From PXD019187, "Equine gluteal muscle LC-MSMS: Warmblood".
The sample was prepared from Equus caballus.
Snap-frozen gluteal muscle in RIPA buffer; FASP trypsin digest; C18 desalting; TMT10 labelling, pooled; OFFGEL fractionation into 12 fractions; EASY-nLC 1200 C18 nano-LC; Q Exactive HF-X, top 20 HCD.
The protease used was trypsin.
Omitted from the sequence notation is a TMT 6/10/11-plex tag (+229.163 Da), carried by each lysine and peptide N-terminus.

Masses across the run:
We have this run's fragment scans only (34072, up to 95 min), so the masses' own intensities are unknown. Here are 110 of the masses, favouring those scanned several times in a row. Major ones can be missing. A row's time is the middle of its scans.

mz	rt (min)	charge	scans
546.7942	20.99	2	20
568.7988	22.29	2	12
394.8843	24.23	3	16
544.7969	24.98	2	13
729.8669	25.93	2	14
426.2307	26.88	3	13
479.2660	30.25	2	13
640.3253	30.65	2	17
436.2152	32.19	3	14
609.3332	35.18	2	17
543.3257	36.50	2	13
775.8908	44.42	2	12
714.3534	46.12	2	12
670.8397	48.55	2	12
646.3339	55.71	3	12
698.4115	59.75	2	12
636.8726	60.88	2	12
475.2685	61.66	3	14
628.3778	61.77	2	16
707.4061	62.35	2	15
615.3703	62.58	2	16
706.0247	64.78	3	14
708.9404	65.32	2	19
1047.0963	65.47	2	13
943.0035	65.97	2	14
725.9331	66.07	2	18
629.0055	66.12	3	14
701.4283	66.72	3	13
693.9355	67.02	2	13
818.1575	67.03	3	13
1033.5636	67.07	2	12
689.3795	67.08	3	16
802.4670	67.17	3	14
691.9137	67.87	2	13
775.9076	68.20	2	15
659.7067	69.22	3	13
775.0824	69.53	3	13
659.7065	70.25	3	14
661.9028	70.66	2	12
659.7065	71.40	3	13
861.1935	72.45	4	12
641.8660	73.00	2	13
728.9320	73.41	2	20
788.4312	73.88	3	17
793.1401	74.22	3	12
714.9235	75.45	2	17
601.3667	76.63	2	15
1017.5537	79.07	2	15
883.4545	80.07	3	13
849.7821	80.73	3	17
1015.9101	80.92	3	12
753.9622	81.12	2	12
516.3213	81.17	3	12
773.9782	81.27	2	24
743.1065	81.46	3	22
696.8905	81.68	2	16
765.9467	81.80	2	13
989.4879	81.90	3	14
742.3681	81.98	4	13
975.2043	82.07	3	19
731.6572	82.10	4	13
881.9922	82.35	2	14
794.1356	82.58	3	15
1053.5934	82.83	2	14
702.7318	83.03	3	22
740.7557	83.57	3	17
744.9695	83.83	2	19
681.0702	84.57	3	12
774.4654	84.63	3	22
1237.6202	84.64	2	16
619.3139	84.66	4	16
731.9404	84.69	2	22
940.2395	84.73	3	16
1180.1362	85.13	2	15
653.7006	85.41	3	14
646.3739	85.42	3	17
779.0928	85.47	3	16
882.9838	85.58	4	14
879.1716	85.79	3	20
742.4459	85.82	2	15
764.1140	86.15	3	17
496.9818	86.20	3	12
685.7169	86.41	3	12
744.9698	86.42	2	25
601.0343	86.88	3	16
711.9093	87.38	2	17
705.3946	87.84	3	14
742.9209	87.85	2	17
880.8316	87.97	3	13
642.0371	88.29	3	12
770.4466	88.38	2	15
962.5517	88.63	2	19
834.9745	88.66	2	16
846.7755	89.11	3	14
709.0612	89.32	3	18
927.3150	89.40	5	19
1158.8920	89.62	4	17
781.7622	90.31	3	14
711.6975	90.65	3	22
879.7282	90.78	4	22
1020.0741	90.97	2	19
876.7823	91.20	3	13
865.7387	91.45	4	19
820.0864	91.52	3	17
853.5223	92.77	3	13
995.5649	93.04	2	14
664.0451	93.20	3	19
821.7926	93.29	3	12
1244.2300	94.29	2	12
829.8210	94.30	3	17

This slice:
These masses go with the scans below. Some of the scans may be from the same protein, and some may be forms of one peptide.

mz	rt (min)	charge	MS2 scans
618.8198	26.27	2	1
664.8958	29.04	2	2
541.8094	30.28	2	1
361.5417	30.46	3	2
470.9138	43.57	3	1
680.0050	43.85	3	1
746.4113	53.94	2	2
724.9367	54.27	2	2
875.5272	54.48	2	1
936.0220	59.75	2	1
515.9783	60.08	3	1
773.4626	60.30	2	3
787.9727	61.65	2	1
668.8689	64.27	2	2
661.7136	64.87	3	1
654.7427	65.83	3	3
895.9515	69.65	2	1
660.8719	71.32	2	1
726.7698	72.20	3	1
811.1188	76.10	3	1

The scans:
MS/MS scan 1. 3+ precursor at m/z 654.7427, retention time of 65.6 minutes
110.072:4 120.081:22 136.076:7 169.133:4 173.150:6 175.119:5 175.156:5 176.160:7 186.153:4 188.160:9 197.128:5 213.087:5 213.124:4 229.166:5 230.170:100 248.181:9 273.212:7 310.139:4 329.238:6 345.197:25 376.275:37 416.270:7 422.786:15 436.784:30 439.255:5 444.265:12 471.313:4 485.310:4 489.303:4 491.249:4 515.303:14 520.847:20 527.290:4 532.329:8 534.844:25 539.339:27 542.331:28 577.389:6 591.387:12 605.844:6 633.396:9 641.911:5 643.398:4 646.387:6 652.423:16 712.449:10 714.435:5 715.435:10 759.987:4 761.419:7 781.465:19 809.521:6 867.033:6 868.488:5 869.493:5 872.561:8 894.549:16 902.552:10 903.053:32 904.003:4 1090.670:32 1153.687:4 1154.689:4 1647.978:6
Ions assigned: 376.275 y(1), 539.339 y(2), 652.423 y(3), 781.465 y(4), 894.549 y(5), 1090.670 y(7), 759.987 y(9)(2+), 809.521 y(10)(2+), 345.197 b(1), 444.265 b(2), 515.303 b(3), 872.561 b(4), 436.784 b(4)(2+), 485.310 b(5)(2+), 534.844 b(6)(2+), 591.387 b(7)(2+), 712.449 b(9)(2+), 416.270 a(2), 169.133 PV-CO internal, 197.128 PV internal, 439.255 PVIE internal, 136.076 Imm-Y, 230.170 tag ion
Top hit: DVAKPVIELYK
Confidence: 99%
Alternative assignments: nothing close

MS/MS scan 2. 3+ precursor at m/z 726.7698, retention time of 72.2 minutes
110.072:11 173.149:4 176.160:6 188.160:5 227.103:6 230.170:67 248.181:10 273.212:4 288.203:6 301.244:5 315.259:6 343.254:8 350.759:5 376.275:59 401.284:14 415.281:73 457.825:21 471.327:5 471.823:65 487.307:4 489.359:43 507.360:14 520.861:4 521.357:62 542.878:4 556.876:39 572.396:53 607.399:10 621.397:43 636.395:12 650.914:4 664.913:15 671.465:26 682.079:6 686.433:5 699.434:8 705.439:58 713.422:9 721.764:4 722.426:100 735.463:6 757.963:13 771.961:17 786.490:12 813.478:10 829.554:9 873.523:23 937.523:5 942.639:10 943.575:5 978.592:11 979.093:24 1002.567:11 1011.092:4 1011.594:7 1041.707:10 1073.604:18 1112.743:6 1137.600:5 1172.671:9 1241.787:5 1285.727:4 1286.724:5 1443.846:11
Ions assigned: 376.275 y(1), 489.359 y(2), 636.395 y(3), 735.463 y(4), 937.523 y(6), 1137.600 y(8), 343.254 b(1), 350.759 b(2)(2+), 829.554 b(3), 415.281 b(3)(2+), 942.639 b(4), 471.823 b(4)(2+), 1041.707 b(5), 521.357 b(5)(2+), 1112.743 b(6), 556.876 b(6)(2+), 1241.787 b(7), 621.397 b(7)(2+), 664.913 b(8)(2+), 1443.846 b(9), 722.426 b(9)(2+), 771.961 b(10)(2+), 572.396 y(3)-CH4SO, 671.465 y(4)-CH4SO, 786.490 y(5)-CH4SO, 873.523 y(6)-CH4SO, 1002.567 y(7)-CH4SO, 1073.604 y(8)-CH4SO, 1172.671 y(9)-CH4SO, 713.422 b(9)-H2O(2+), 315.259 a(1), 705.439 precursor-CH4SO(3+), 487.307 KE internal, 230.170 tag ion
Top hit: LKEIVAESDVM(ox)LK
Confidence: 99%
Alternative assignments: nothing close

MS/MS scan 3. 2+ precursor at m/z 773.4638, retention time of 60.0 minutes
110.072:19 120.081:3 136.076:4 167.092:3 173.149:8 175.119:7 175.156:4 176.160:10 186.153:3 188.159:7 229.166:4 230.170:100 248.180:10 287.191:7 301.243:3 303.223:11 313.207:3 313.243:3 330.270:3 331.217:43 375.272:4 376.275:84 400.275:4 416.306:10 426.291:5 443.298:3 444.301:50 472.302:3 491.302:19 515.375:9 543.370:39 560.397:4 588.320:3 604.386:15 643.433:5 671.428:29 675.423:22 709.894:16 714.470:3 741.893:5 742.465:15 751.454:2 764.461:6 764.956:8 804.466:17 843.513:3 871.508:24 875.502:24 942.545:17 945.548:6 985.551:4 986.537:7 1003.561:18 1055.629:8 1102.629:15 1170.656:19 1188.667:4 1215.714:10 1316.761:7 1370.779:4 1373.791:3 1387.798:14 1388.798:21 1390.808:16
Ions assigned: 376.275 y(1), 491.302 y(2), 604.386 y(3), 675.423 y(4), 804.466 y(5), 875.502 y(6), 1003.561 y(7), 1102.629 y(8), 1215.714 y(9), 331.217 b(1), 444.301 b(2), 543.370 b(3), 671.428 b(4), 742.465 b(5), 871.508 b(6), 942.545 b(7), 1055.629 b(8), 1170.656 b(9), 985.551 y(7)-H2O, 986.537 y(7)-NH3, 426.291 b(2)-H2O, 303.223 a(1), 416.306 a(2), 515.375 a(3), 643.433 a(4), 714.470 a(5), 843.513 a(6), 764.461 precursor-H2O(2+), 764.956 precursor-NH3(2+), 230.170 tag ion
Top hit: TLVQAEALDK
Confidence: 99%
Alternative assignments: nothing close

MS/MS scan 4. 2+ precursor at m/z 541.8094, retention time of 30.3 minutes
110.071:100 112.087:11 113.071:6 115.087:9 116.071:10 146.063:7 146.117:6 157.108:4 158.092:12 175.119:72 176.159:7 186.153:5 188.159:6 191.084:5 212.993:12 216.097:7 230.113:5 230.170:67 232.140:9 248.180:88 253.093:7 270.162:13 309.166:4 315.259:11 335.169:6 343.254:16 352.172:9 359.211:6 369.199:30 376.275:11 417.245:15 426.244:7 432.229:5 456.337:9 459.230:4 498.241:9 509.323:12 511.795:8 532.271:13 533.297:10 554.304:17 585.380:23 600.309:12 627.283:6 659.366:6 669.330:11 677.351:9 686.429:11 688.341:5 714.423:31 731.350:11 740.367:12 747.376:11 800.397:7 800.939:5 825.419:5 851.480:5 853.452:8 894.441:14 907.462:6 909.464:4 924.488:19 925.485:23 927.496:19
Ions assigned: 175.119 y(1), 232.140 y(2), 369.199 y(3), 498.241 y(4), 627.283 y(5), 740.367 y(6), 343.254 b(1), 456.337 b(2), 585.380 b(3), 714.423 b(4), 851.480 b(5), 426.244 b(5)(2+), 157.108 y(1)-H2O, 158.092 y(1)-NH3, 352.172 y(3)-NH3, 315.259 a(1), 686.429 a(4), 533.297 precursor-NH3(2+), 110.071 Imm-H, 112.087 Imm-R-NH3, 230.170 tag ion
Top hit: LLEEHGR
Confidence: 99%
Alternative assignments: nothing close

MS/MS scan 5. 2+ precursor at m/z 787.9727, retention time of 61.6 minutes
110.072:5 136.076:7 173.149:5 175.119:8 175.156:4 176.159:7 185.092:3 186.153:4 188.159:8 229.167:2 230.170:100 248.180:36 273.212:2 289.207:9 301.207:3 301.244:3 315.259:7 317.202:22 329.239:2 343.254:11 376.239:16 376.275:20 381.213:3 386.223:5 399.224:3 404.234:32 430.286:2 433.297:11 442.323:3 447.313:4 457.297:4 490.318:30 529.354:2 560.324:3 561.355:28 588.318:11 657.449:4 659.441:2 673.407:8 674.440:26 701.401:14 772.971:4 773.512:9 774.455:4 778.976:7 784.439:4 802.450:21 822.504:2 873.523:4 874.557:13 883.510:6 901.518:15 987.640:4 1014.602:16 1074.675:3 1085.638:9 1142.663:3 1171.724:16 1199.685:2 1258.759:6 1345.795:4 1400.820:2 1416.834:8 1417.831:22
Ions assigned: 376.275 y(1), 433.297 y(2), 490.318 y(3), 561.355 y(4), 674.440 y(5), 773.512 y(6), 874.557 y(7), 987.640 y(8), 1074.675 y(9), 1171.724 y(10), 1258.759 y(11), 317.202 b(1), 404.234 b(2), 588.318 b(4), 701.401 b(5), 802.450 b(6), 901.518 b(7), 1014.602 b(8), 1085.638 b(9), 1142.663 b(10), 1199.685 b(11), 386.223 b(2)-H2O, 784.439 b(6)-H2O, 883.510 b(7)-H2O, 289.207 a(1), 376.239 a(2), 560.324 a(4), 673.407 a(5), 774.455 a(6), 873.523 a(7), 778.976 precursor-H2O(2+), 185.092 SP internal, 399.224 PSLT internal, 230.170 tag ion
Top hit: SSPSLTVLAGGK
Confidence: 99%
Alternative assignments: nothing close

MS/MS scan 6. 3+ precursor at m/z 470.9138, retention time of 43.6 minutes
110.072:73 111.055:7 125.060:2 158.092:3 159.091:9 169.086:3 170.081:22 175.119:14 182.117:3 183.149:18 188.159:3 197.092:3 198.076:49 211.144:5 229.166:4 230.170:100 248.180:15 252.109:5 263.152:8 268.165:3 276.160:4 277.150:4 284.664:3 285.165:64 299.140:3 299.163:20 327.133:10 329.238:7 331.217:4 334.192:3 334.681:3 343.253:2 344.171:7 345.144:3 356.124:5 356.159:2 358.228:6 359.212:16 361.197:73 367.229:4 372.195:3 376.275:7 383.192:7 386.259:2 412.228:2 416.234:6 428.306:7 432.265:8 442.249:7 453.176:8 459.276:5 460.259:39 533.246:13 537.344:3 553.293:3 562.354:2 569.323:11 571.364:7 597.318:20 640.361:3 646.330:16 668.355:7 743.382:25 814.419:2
Ions assigned: 175.119 y(1), 361.197 y(2), 533.246 y(4), 646.330 y(5), 743.382 y(6), 372.195 y(6)(2+), 814.419 y(7), 359.212 b(1), 460.259 b(2), 597.318 b(3), 299.163 b(3)(2+), 668.355 b(4), 334.681 b(4)(2+), 158.092 y(1)-NH3, 344.171 y(2)-NH3, 442.249 b(2)-H2O, 331.217 a(1), 432.265 a(2), 569.323 a(3), 640.361 a(4), 183.149 PL-CO internal, 211.144 PL internal, 268.165 PLG internal, 383.192 PLGD internal, 110.072 Imm-H, 159.091 Imm-W, 230.170 tag ion
Top hit: ETHAPLGDWR
Confidence: 99%
Alternative assignments: nothing close

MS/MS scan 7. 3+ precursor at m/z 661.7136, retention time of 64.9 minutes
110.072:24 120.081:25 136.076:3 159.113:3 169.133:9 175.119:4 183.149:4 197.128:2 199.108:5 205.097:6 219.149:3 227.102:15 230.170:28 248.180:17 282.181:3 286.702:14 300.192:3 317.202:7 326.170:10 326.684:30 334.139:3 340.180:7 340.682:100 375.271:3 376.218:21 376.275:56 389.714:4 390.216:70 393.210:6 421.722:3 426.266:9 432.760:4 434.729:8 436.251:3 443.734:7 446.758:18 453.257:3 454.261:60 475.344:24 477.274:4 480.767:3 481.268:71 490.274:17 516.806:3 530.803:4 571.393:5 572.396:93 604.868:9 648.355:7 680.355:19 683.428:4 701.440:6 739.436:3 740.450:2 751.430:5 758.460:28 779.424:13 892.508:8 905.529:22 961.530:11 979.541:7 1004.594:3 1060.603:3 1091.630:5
Ions assigned: 376.275 y(1), 475.344 y(2), 572.396 y(3), 286.702 y(3)(2+), 701.440 y(4), 758.460 y(5), 905.529 y(6), 1004.594 y(7), 1091.630 y(8), 317.202 b(1), 454.261 b(2), 680.355 b(4), 340.682 b(4)(2+), 779.424 b(5), 390.216 b(5)(2+), 892.508 b(6), 446.758 b(6)(2+), 979.541 b(7), 490.274 b(7)(2+), 683.428 y(4)-H2O, 740.450 y(5)-H2O, 436.251 b(2)-H2O, 961.530 b(7)-H2O, 481.268 b(7)-H2O(2+), 1060.603 b(8)-H2O, 530.803 b(8)-H2O(2+), 426.266 a(2), 751.430 a(5), 169.133 PV-CO internal, 197.128 PV internal, 199.108 PE-CO internal, 205.097 FG internal, 227.102 PE internal, 282.181 VLS-H2O internal, 300.192 VLS internal, 326.170 PEV internal, 334.139 FGE internal, 110.072 Imm-H, 120.081 Imm-F, 230.170 tag ion
Top hit: SHPEVLSVFGEPVK
Confidence: 99%
Alternative assignments: nothing close

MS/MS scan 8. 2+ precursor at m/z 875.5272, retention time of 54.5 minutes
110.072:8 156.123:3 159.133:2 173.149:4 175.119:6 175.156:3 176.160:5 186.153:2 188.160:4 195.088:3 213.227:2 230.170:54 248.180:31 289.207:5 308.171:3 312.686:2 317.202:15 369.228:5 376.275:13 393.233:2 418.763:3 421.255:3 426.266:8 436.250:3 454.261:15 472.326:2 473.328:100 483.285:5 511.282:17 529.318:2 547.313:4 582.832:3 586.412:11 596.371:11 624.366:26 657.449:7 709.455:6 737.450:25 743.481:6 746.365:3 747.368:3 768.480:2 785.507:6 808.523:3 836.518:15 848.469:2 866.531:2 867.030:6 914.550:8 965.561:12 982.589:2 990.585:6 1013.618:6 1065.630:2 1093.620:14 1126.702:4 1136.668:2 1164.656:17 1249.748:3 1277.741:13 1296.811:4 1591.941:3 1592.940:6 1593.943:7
Ions assigned: 376.275 y(1), 473.328 y(2), 586.412 y(3), 657.449 y(4), 785.507 y(5), 914.550 y(6), 1013.618 y(7), 1126.702 y(8), 1296.811 y(10), 317.202 b(1), 454.261 b(2), 511.282 b(3), 624.366 b(4), 737.450 b(5), 836.518 b(6), 418.763 b(6)(2+), 965.561 b(7), 483.285 b(7)(2+), 1093.620 b(8), 547.313 b(8)(2+), 1164.656 b(9), 582.832 b(9)(2+), 1277.741 b(10), 768.480 y(5)-NH3, 436.250 b(2)-H2O, 289.207 a(1), 426.266 a(2), 596.371 a(4), 709.455 a(5), 808.523 a(6), 1065.630 a(8), 1136.668 a(9), 1249.748 a(10), 866.531 precursor-H2O(2+), 195.088 HG internal, 308.171 HGL internal, 421.255 HGLL internal, 110.072 Imm-H, 230.170 tag ion
Top hit: SHGLLVEQALPK
Confidence: 99%
Alternative assignments: nothing close

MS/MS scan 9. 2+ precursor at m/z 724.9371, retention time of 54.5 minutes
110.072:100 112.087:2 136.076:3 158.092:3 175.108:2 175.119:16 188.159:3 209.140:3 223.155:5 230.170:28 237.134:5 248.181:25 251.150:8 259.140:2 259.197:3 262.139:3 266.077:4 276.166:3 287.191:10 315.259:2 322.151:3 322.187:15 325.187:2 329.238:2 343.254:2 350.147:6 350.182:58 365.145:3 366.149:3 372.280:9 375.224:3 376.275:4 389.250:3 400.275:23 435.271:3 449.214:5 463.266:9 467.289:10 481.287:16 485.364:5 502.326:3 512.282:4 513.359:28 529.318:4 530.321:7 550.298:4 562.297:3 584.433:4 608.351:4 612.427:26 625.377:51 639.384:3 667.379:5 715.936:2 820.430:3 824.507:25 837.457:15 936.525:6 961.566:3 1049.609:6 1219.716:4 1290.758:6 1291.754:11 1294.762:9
Ions assigned: 175.119 y(1), 276.166 y(2), 389.250 y(3), 625.377 y(5), 837.457 y(7), 936.525 y(8), 1049.609 y(9), 287.191 b(1), 400.275 b(2), 513.359 b(3), 612.427 b(4), 824.507 b(6), 961.566 b(7), 481.287 b(7)(2+), 158.092 y(1)-NH3, 259.140 y(2)-NH3, 608.351 y(5)-NH3, 820.430 y(7)-NH3, 259.197 a(1), 372.280 a(2), 485.364 a(3), 584.433 a(4), 715.936 precursor-H2O(2+), 209.140 HV-CO internal, 237.134 HV internal, 350.147 PDH internal, 449.214 VPDH internal, 562.297 PDHVI internal, 110.072 Imm-H, 112.087 Imm-R-NH3, 230.170 tag ion
Top hit: GLLVPDHVITR
Confidence: 99%
Alternative assignments: nothing close

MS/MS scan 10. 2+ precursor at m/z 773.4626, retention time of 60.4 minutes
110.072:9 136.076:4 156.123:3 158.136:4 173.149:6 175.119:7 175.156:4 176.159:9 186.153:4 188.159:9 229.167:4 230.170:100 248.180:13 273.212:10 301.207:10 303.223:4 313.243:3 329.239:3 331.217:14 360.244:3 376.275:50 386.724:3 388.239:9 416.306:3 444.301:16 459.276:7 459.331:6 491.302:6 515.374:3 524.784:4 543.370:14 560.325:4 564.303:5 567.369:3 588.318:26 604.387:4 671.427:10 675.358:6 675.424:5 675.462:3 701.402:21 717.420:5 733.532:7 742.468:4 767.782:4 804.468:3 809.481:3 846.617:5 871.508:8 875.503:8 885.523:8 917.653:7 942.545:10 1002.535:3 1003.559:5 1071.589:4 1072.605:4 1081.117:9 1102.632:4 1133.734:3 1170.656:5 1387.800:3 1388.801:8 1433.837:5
Same precursor as scan 3 and at about the same time. Recurring here: scan 3's y(1), y(2), y(3), y(4), y(5), y(6), y(7) and y(8).
Ions assigned: 376.275 y(1), 491.302 y(2), 604.387 y(3), 675.424 y(4), 804.468 y(5), 875.503 y(6), 1003.559 y(7), 1102.632 y(8), 331.217 b(1), 444.301 b(2), 543.370 b(3), 671.427 b(4), 742.468 b(5), 871.508 b(6), 942.545 b(7), 1170.656 b(9), 303.223 a(1), 416.306 a(2), 515.374 a(3), 230.170 tag ion
Top hit: TLVQAEALDK
Confidence: 99%
Alternative assignments: nothing close

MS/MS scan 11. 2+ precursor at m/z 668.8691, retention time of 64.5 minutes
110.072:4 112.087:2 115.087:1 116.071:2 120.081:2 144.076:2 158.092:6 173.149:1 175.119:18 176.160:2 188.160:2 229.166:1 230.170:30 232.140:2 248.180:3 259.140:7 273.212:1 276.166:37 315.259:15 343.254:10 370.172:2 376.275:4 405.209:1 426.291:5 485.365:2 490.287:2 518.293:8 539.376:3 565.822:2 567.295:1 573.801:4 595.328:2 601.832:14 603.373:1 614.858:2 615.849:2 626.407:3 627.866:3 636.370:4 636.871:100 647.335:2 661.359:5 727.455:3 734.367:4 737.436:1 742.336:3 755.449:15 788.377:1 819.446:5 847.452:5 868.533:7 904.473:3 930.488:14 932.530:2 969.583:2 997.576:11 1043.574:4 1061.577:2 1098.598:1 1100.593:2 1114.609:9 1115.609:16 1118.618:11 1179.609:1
Ions assigned: 175.119 y(1), 276.166 y(2), 405.209 y(3), 518.293 y(4), 647.335 y(5), 734.367 y(6), 847.452 y(7), 343.254 b(1), 490.287 b(2), 603.373 b(3), 819.446 b(5), 932.530 b(6), 1061.577 b(7), 158.092 y(1)-NH3, 259.140 y(2)-NH3, 930.488 y(8)-CH4SO, 426.291 b(2)-CH4SO, 539.376 b(3)-CH4SO, 626.407 b(4)-CH4SO, 755.449 b(5)-CH4SO, 868.533 b(6)-CH4SO, 997.576 b(7)-CH4SO, 315.259 a(1), 636.871 precursor-CH4SO(2+), 112.087 Imm-R-NH3, 230.170 tag ion
Top hit: LM(ox)LSELETR
Confidence: 99%
Alternative assignments: nothing close

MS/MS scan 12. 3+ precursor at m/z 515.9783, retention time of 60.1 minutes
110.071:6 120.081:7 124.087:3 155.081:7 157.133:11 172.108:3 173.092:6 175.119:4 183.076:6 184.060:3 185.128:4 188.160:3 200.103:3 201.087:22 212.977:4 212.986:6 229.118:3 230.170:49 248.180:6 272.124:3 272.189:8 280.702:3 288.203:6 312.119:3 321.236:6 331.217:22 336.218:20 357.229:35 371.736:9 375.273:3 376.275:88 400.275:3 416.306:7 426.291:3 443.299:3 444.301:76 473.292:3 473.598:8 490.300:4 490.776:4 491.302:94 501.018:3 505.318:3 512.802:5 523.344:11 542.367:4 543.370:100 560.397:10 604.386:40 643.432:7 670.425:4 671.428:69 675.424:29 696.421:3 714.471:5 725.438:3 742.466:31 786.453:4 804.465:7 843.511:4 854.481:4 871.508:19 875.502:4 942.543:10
The same neutral mass as scan 3, in a different charge state and at about the same time. The peaks in common include that scan's b(6), b(7), y(1), y(2), y(3), y(4), y(5) and y(6).
Ions assigned: 376.275 y(1), 491.302 y(2), 604.386 y(3), 675.424 y(4), 804.465 y(5), 875.502 y(6), 331.217 b(1), 444.301 b(2), 543.370 b(3), 671.428 b(4), 742.466 b(5), 871.508 b(6), 942.543 b(7), 473.292 y(2)-H2O, 786.453 y(5)-H2O, 426.291 b(2)-H2O, 725.438 b(5)-NH3, 854.481 b(6)-NH3, 416.306 a(2), 643.432 a(4), 714.471 a(5), 843.511 a(6), 157.133 AL-CO internal, 172.108 QA-CO internal, 173.092 AE-CO internal, 183.076 AE-H2O internal, 185.128 AL internal, 200.103 QA internal, 201.087 AE internal, 229.118 LD internal, 272.124 AEA internal, 230.170 tag ion
Top hit: TLVQAEALDK
Confidence: 99%
Alternative assignments: nothing close

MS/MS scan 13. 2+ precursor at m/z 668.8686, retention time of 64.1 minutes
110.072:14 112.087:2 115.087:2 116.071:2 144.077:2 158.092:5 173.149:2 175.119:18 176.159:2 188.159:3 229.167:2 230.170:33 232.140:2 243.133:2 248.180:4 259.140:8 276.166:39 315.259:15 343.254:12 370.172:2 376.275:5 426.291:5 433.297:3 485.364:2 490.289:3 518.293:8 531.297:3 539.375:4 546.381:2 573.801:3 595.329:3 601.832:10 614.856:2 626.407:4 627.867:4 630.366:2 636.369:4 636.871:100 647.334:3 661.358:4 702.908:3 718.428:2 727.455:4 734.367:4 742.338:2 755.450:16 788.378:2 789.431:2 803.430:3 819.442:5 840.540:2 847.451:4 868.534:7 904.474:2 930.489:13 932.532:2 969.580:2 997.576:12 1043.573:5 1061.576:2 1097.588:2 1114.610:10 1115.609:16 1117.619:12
Same precursor as scan 11 and at about the same time. Recurring here: scan 11's b(6), b(7), y(1), y(2), y(4), y(5), y(6) and y(7).
Ions assigned: 175.119 y(1), 276.166 y(2), 518.293 y(4), 647.334 y(5), 734.367 y(6), 847.451 y(7), 343.254 b(1), 490.289 b(2), 819.442 b(5), 932.532 b(6), 1061.576 b(7), 158.092 y(1)-NH3, 259.140 y(2)-NH3, 930.489 y(8)-CH4SO, 426.291 b(2)-CH4SO, 539.375 b(3)-CH4SO, 626.407 b(4)-CH4SO, 755.450 b(5)-CH4SO, 868.534 b(6)-CH4SO, 997.576 b(7)-CH4SO, 1043.573 b(7)-H2O, 315.259 a(1), 636.871 precursor-CH4SO(2+), 112.087 Imm-R-NH3, 230.170 tag ion
Top hit: LM(ox)LSELETR
Confidence: 99%
Alternative assignments: nothing close

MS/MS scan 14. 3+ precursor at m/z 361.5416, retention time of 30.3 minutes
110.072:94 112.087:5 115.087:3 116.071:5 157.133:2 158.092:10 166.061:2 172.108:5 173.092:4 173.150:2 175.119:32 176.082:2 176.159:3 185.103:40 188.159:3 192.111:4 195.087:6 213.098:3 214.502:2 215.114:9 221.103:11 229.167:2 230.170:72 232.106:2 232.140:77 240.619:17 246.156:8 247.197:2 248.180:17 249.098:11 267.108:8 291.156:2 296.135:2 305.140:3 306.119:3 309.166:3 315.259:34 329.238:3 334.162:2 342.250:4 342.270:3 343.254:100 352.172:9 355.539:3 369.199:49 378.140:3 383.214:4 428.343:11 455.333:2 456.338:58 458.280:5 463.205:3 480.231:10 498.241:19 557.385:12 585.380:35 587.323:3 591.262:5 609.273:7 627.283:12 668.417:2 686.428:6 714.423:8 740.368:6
The same neutral mass as scan 4, at another charge and at about the same time. Shared peaks include that scan's b(3), b(4), y(1), y(2), y(3), y(4), y(5) and y(6).
Ions assigned: 175.119 y(1), 232.140 y(2), 369.199 y(3), 185.103 y(3)(2+), 498.241 y(4), 627.283 y(5), 740.368 y(6), 343.254 b(1), 456.338 b(2), 585.380 b(3), 714.423 b(4), 158.092 y(1)-NH3, 215.114 y(2)-NH3, 352.172 y(3)-NH3, 480.231 y(4)-H2O, 240.619 y(4)-H2O(2+), 609.273 y(5)-H2O, 305.140 y(5)-H2O(2+), 315.259 a(1), 428.343 a(2), 557.385 a(3), 686.428 a(4), 355.539 precursor-H2O(3+), 195.087 HG internal, 249.098 EH-H2O internal, 267.108 EH internal, 110.072 Imm-H, 112.087 Imm-R-NH3, 230.170 tag ion
Top hit: LLEEHGR
Confidence: 99%
Alternative assignments: nothing close

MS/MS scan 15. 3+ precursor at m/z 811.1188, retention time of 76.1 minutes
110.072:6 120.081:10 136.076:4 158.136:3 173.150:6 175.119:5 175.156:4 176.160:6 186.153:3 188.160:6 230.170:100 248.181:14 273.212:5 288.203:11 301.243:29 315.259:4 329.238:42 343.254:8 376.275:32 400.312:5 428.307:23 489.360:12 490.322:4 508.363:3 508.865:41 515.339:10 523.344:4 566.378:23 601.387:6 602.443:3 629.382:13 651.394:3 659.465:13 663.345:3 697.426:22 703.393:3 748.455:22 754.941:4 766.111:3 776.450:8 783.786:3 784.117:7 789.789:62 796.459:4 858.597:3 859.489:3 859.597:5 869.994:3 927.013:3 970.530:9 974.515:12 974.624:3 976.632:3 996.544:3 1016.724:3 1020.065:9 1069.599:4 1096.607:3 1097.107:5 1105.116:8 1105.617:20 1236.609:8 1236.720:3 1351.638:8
Ions assigned: 376.275 y(1), 489.360 y(2), 602.443 y(3), 659.465 y(4), 1016.724 y(5), 508.865 y(5)(2+), 566.378 y(6)(2+), 697.426 y(8)(2+), 754.941 y(9)(2+), 329.238 b(1), 428.307 b(2), 515.339 b(3), 629.382 b(4), 776.450 b(5), 859.489 b(6)-CH4SO, 974.515 b(7)-CH4SO, 1236.609 b(9)-CH4SO, 1351.638 b(10)-CH4SO, 301.243 a(1), 400.312 a(2), 601.387 a(4), 748.455 a(5), 789.789 precursor-CH4SO(3+), 120.081 Imm-F, 230.170 tag ion
Top hit: VVSNFM(ox)DFDDKGLLK
Confidence: 99%
Alternative assignments: nothing close

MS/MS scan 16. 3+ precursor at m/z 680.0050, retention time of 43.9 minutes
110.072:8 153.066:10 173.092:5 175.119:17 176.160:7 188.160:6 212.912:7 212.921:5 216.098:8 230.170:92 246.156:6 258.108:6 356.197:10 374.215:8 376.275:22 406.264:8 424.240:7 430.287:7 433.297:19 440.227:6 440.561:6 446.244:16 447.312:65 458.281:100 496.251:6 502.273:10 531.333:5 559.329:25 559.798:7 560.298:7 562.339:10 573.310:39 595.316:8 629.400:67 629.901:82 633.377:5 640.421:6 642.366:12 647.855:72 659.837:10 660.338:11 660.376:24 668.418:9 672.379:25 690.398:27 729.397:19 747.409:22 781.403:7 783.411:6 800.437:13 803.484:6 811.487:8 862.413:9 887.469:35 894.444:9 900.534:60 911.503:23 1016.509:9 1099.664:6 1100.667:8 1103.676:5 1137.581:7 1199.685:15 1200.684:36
Ions assigned: 175.119 y(1), 246.156 y(2), 374.215 y(3), 502.273 y(4), 573.310 y(5), 672.379 y(6), 800.437 y(7), 887.469 y(8), 1016.509 y(9), 446.244 b(2), 559.329 b(3), 660.376 b(4), 747.409 b(5), 894.444 b(6), 783.411 y(7)-NH3, 642.366 b(4)-H2O, 729.397 b(5)-H2O, 531.333 a(3), 230.170 tag ion
Top hit: DTLTSM(ox)QESQVAQQAR
Confidence: 99%
Alternative assignments: nothing close

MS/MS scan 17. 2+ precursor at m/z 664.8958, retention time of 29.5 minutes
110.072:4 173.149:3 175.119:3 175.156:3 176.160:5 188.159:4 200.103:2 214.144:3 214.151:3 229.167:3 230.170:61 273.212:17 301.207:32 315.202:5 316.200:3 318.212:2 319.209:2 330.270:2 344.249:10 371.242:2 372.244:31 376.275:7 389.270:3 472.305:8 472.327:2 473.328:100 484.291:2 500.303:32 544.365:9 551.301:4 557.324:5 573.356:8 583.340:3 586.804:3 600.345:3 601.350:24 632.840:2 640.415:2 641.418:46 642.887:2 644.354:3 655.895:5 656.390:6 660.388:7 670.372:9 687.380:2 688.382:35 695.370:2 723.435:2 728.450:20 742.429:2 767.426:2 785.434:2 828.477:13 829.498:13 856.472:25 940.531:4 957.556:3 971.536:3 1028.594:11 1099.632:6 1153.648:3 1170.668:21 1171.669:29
Ions assigned: 376.275 y(1), 473.328 y(2), 544.365 y(3), 957.556 y(7), 1028.594 y(8), 301.207 b(1), 372.244 b(2), 785.434 b(6), 856.472 b(7), 940.531 y(7)-NH3, 767.426 b(6)-H2O, 273.212 a(1), 344.249 a(2), 828.477 a(7), 655.895 precursor-H2O(2+), 656.390 precursor-NH3(2+), 230.170 tag ion
Top hit: AADLQGAPK
Confidence: 99%
Alternative assignments: nothing close

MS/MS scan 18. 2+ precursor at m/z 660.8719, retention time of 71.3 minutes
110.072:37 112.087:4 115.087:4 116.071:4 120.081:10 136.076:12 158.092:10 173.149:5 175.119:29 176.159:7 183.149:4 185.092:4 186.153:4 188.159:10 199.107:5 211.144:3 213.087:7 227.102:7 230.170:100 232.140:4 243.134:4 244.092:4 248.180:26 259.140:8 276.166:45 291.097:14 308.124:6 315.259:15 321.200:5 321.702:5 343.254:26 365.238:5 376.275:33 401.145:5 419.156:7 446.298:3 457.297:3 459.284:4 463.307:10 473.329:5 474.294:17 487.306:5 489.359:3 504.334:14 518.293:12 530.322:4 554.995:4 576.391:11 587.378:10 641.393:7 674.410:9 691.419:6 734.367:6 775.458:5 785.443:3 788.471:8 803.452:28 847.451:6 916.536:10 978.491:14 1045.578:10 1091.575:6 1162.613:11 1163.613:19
Against scan 13, the neutral mass is about 15.99 Da lighter. Shared peaks include scan 13's b(1), y(1), y(2), y(4), y(6) and y(7). Shifted by that mass: scan 13's b(2) to 474.294, b(5) to 803.452, b(6) to 916.536, b(7) to 1045.578.
Ions assigned: 175.119 y(1), 276.166 y(2), 518.293 y(4), 734.367 y(6), 847.451 y(7), 978.491 y(8), 343.254 b(1), 474.294 b(2), 587.378 b(3), 674.410 b(4), 803.452 b(5), 916.536 b(6), 1045.578 b(7), 158.092 y(1)-NH3, 259.140 y(2)-NH3, 785.443 b(5)-H2O, 315.259 a(1), 446.298 a(2), 775.458 a(5), 112.087 Imm-R-NH3, 230.170 tag ion
Top hit: LMLSELETR
Confidence: 99%
Alternative assignments: nothing close

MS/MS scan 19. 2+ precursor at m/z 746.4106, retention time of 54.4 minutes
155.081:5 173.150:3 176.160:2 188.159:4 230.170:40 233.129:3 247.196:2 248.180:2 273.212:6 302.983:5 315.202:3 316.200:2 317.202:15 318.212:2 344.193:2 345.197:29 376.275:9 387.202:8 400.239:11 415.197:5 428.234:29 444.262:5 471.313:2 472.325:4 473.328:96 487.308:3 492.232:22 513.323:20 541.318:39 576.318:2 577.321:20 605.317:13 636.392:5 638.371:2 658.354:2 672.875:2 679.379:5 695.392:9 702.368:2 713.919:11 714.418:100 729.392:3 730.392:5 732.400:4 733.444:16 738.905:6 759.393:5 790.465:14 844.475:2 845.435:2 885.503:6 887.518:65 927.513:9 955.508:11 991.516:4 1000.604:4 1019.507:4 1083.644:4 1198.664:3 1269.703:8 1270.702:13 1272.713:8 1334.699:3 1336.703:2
Ions assigned: no ion series assigned
Top hit: not identified

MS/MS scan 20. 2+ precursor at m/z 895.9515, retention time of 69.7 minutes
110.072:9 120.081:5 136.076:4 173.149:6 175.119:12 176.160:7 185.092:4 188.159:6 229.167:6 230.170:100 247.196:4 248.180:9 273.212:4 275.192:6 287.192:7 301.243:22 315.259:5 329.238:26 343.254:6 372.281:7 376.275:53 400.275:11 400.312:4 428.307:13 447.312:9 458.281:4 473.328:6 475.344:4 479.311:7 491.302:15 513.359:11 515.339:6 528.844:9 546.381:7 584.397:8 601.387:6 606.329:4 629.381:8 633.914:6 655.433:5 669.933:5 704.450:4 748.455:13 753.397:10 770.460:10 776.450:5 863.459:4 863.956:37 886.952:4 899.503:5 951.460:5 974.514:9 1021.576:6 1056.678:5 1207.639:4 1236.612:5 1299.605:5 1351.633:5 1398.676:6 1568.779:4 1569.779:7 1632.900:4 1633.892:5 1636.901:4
Relative to scan 15, this peptide measures about 640.45 Da lighter. The peaks in common include that scan's b(1), b(2), b(3), b(4), b(5) and y(1).
Ions assigned: 376.275 y(1), 491.302 y(2), 606.329 y(3), 753.397 y(4), 329.238 b(1), 428.307 b(2), 515.339 b(3), 629.381 b(4), 776.450 b(5), 951.460 y(6)-CH4SO, 1299.605 y(9)-CH4SO, 1398.676 y(10)-CH4SO, 974.514 b(7)-CH4SO, 1236.612 b(9)-CH4SO, 1351.633 b(10)-CH4SO, 301.243 a(1), 400.312 a(2), 601.387 a(4), 748.455 a(5), 863.956 precursor-CH4SO(2+), 886.952 precursor-H2O(2+), 120.081 Imm-F, 230.170 tag ion
Top hit: VVSNFM(ox)DFDDK
Confidence: 99%
Alternative assignments: nothing close

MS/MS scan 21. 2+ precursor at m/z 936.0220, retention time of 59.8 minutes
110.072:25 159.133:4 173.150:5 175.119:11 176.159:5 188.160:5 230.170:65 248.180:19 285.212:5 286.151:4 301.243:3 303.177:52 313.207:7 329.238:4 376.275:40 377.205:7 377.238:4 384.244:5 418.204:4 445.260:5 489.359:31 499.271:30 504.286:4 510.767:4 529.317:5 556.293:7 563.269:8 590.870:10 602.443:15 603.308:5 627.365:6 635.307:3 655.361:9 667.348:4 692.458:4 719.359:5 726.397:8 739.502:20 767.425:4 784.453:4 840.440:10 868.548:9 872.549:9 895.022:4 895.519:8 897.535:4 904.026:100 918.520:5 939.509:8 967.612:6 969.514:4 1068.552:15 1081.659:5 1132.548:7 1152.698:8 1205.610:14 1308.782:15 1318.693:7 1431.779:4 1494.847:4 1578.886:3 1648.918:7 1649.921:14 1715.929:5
Ions assigned: 376.275 y(1), 489.359 y(2), 602.443 y(3), 739.502 y(4), 868.548 y(5), 967.612 y(6), 1081.659 y(7), 1152.698 y(8), 1308.782 y(10), 1494.847 y(12), 377.205 b(1), 563.269 b(3), 719.359 b(5), 1132.548 b(9), 635.307 b(10)(2+), 384.244 b(2)-CH4SO, 499.271 b(3)-CH4SO, 556.293 b(4)-CH4SO, 655.361 b(5)-CH4SO, 726.397 b(6)-CH4SO, 840.440 b(7)-CH4SO, 939.509 b(8)-CH4SO, 1068.552 b(9)-CH4SO, 1205.610 b(10)-CH4SO, 1318.693 b(11)-CH4SO, 1431.779 b(12)-CH4SO, 904.026 precursor-CH4SO(2+), 110.072 Imm-H, 230.170 tag ion
Top hit: M(ox)ADGVANVEHILK
Confidence: 99%
Alternative assignments: nothing close

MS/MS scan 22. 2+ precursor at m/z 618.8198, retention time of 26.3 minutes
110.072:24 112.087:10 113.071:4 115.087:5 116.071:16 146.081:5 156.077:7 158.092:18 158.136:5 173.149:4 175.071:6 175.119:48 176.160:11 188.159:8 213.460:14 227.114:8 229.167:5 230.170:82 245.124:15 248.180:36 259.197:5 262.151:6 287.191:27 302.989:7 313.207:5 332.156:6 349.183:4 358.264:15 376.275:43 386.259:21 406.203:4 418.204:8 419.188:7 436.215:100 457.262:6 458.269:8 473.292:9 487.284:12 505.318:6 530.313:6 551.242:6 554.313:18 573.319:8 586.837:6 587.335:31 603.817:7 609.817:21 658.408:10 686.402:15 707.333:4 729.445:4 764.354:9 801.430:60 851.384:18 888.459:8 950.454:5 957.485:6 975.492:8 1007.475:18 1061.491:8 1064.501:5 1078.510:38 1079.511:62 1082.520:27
Ions assigned: 175.119 y(1), 262.151 y(2), 349.183 y(3), 436.215 y(4), 551.242 y(5), 707.333 y(7), 764.354 y(8), 851.384 y(9), 950.454 y(10), 287.191 b(1), 386.259 b(2), 473.292 b(3), 530.313 b(4), 587.335 b(5), 686.402 b(6), 801.430 b(7), 888.459 b(8), 975.492 b(9), 158.092 y(1)-NH3, 245.124 y(2)-NH3, 332.156 y(3)-NH3, 418.204 y(4)-H2O, 419.188 y(4)-NH3, 957.485 b(9)-H2O, 259.197 a(1), 358.264 a(2), 658.408 a(6), 609.817 precursor-H2O(2+), 175.071 SS internal, 112.087 Imm-R-NH3, 230.170 tag ion
Top hit: GVSGGVDSSSR
Confidence: 99%
Alternative assignments: nothing close

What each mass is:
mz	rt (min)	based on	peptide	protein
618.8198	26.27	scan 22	GVSGGVDSSSR	TACC2
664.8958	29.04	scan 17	AADLQGAPK	TACC2
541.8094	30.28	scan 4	LLEEHGR	ALDH4A1
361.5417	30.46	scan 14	LLEEHGR	ALDH4A1
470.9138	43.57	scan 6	ETHAPLGDWR	ALDH4A1
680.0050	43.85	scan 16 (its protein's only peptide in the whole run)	DTLTSM(ox)QESQVAQQAR	APOC3 (rests on one peptide)
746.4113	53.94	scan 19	unlabelled	-
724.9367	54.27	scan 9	GLLVPDHVITR	AK4
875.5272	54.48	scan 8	SHGLLVEQALPK	NT5C3A
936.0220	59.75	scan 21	M(ox)ADGVANVEHILK	NT5C3A
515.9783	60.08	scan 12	TLVQAEALDK	AK4
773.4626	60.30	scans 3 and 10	TLVQAEALDK	AK4
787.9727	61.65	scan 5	SSPSLTVLAGGK	ALDH4A1
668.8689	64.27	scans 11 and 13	LM(ox)LSELETR	AK4
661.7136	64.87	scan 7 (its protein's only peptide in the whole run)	SHPEVLSVFGEPVK	TIMM21 (rests on one peptide)
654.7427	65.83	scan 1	DVAKPVIELYK	AK4
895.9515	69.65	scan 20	VVSNFM(ox)DFDDK	NT5C3A
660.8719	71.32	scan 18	LMLSELETR	AK4
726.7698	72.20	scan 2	LKEIVAESDVM(ox)LK	NT5C3A
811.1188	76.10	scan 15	VVSNFM(ox)DFDDKGLLK	NT5C3A

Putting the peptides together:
- Scans 1, 3, 9, 10, 11, 12, 13 and 18: 4 peptides of Adenylate kinase 4, mitochondrial (AK4, F7AWU9). These scans cover residues 60-79, 92-101 and 175-185 of its 222 residues.
- Scans 2, 8, 15, 20 and 21: 5 peptides of 5'-nucleotidase (NT5C3A, F6U9S9). These scans cover residues 151-162, 165-177, 221-235 and 279-291 of its 331 residues.
- Scans 4, 5, 6 and 14: 3 peptides of Multifunctional fusion protein (ALDH4A1, A0A9L0TI01). These scans cover residues 390-396, 431-442 and 571-580 of its 585 residues.
- Scans 17 and 22: 2 peptides of Transforming acidic coiled-coil containing protein 2 (TACC2, A0A3Q2HTI7). These scans cover residues 1415-1425 and 1609-1617 of its 2992 residues.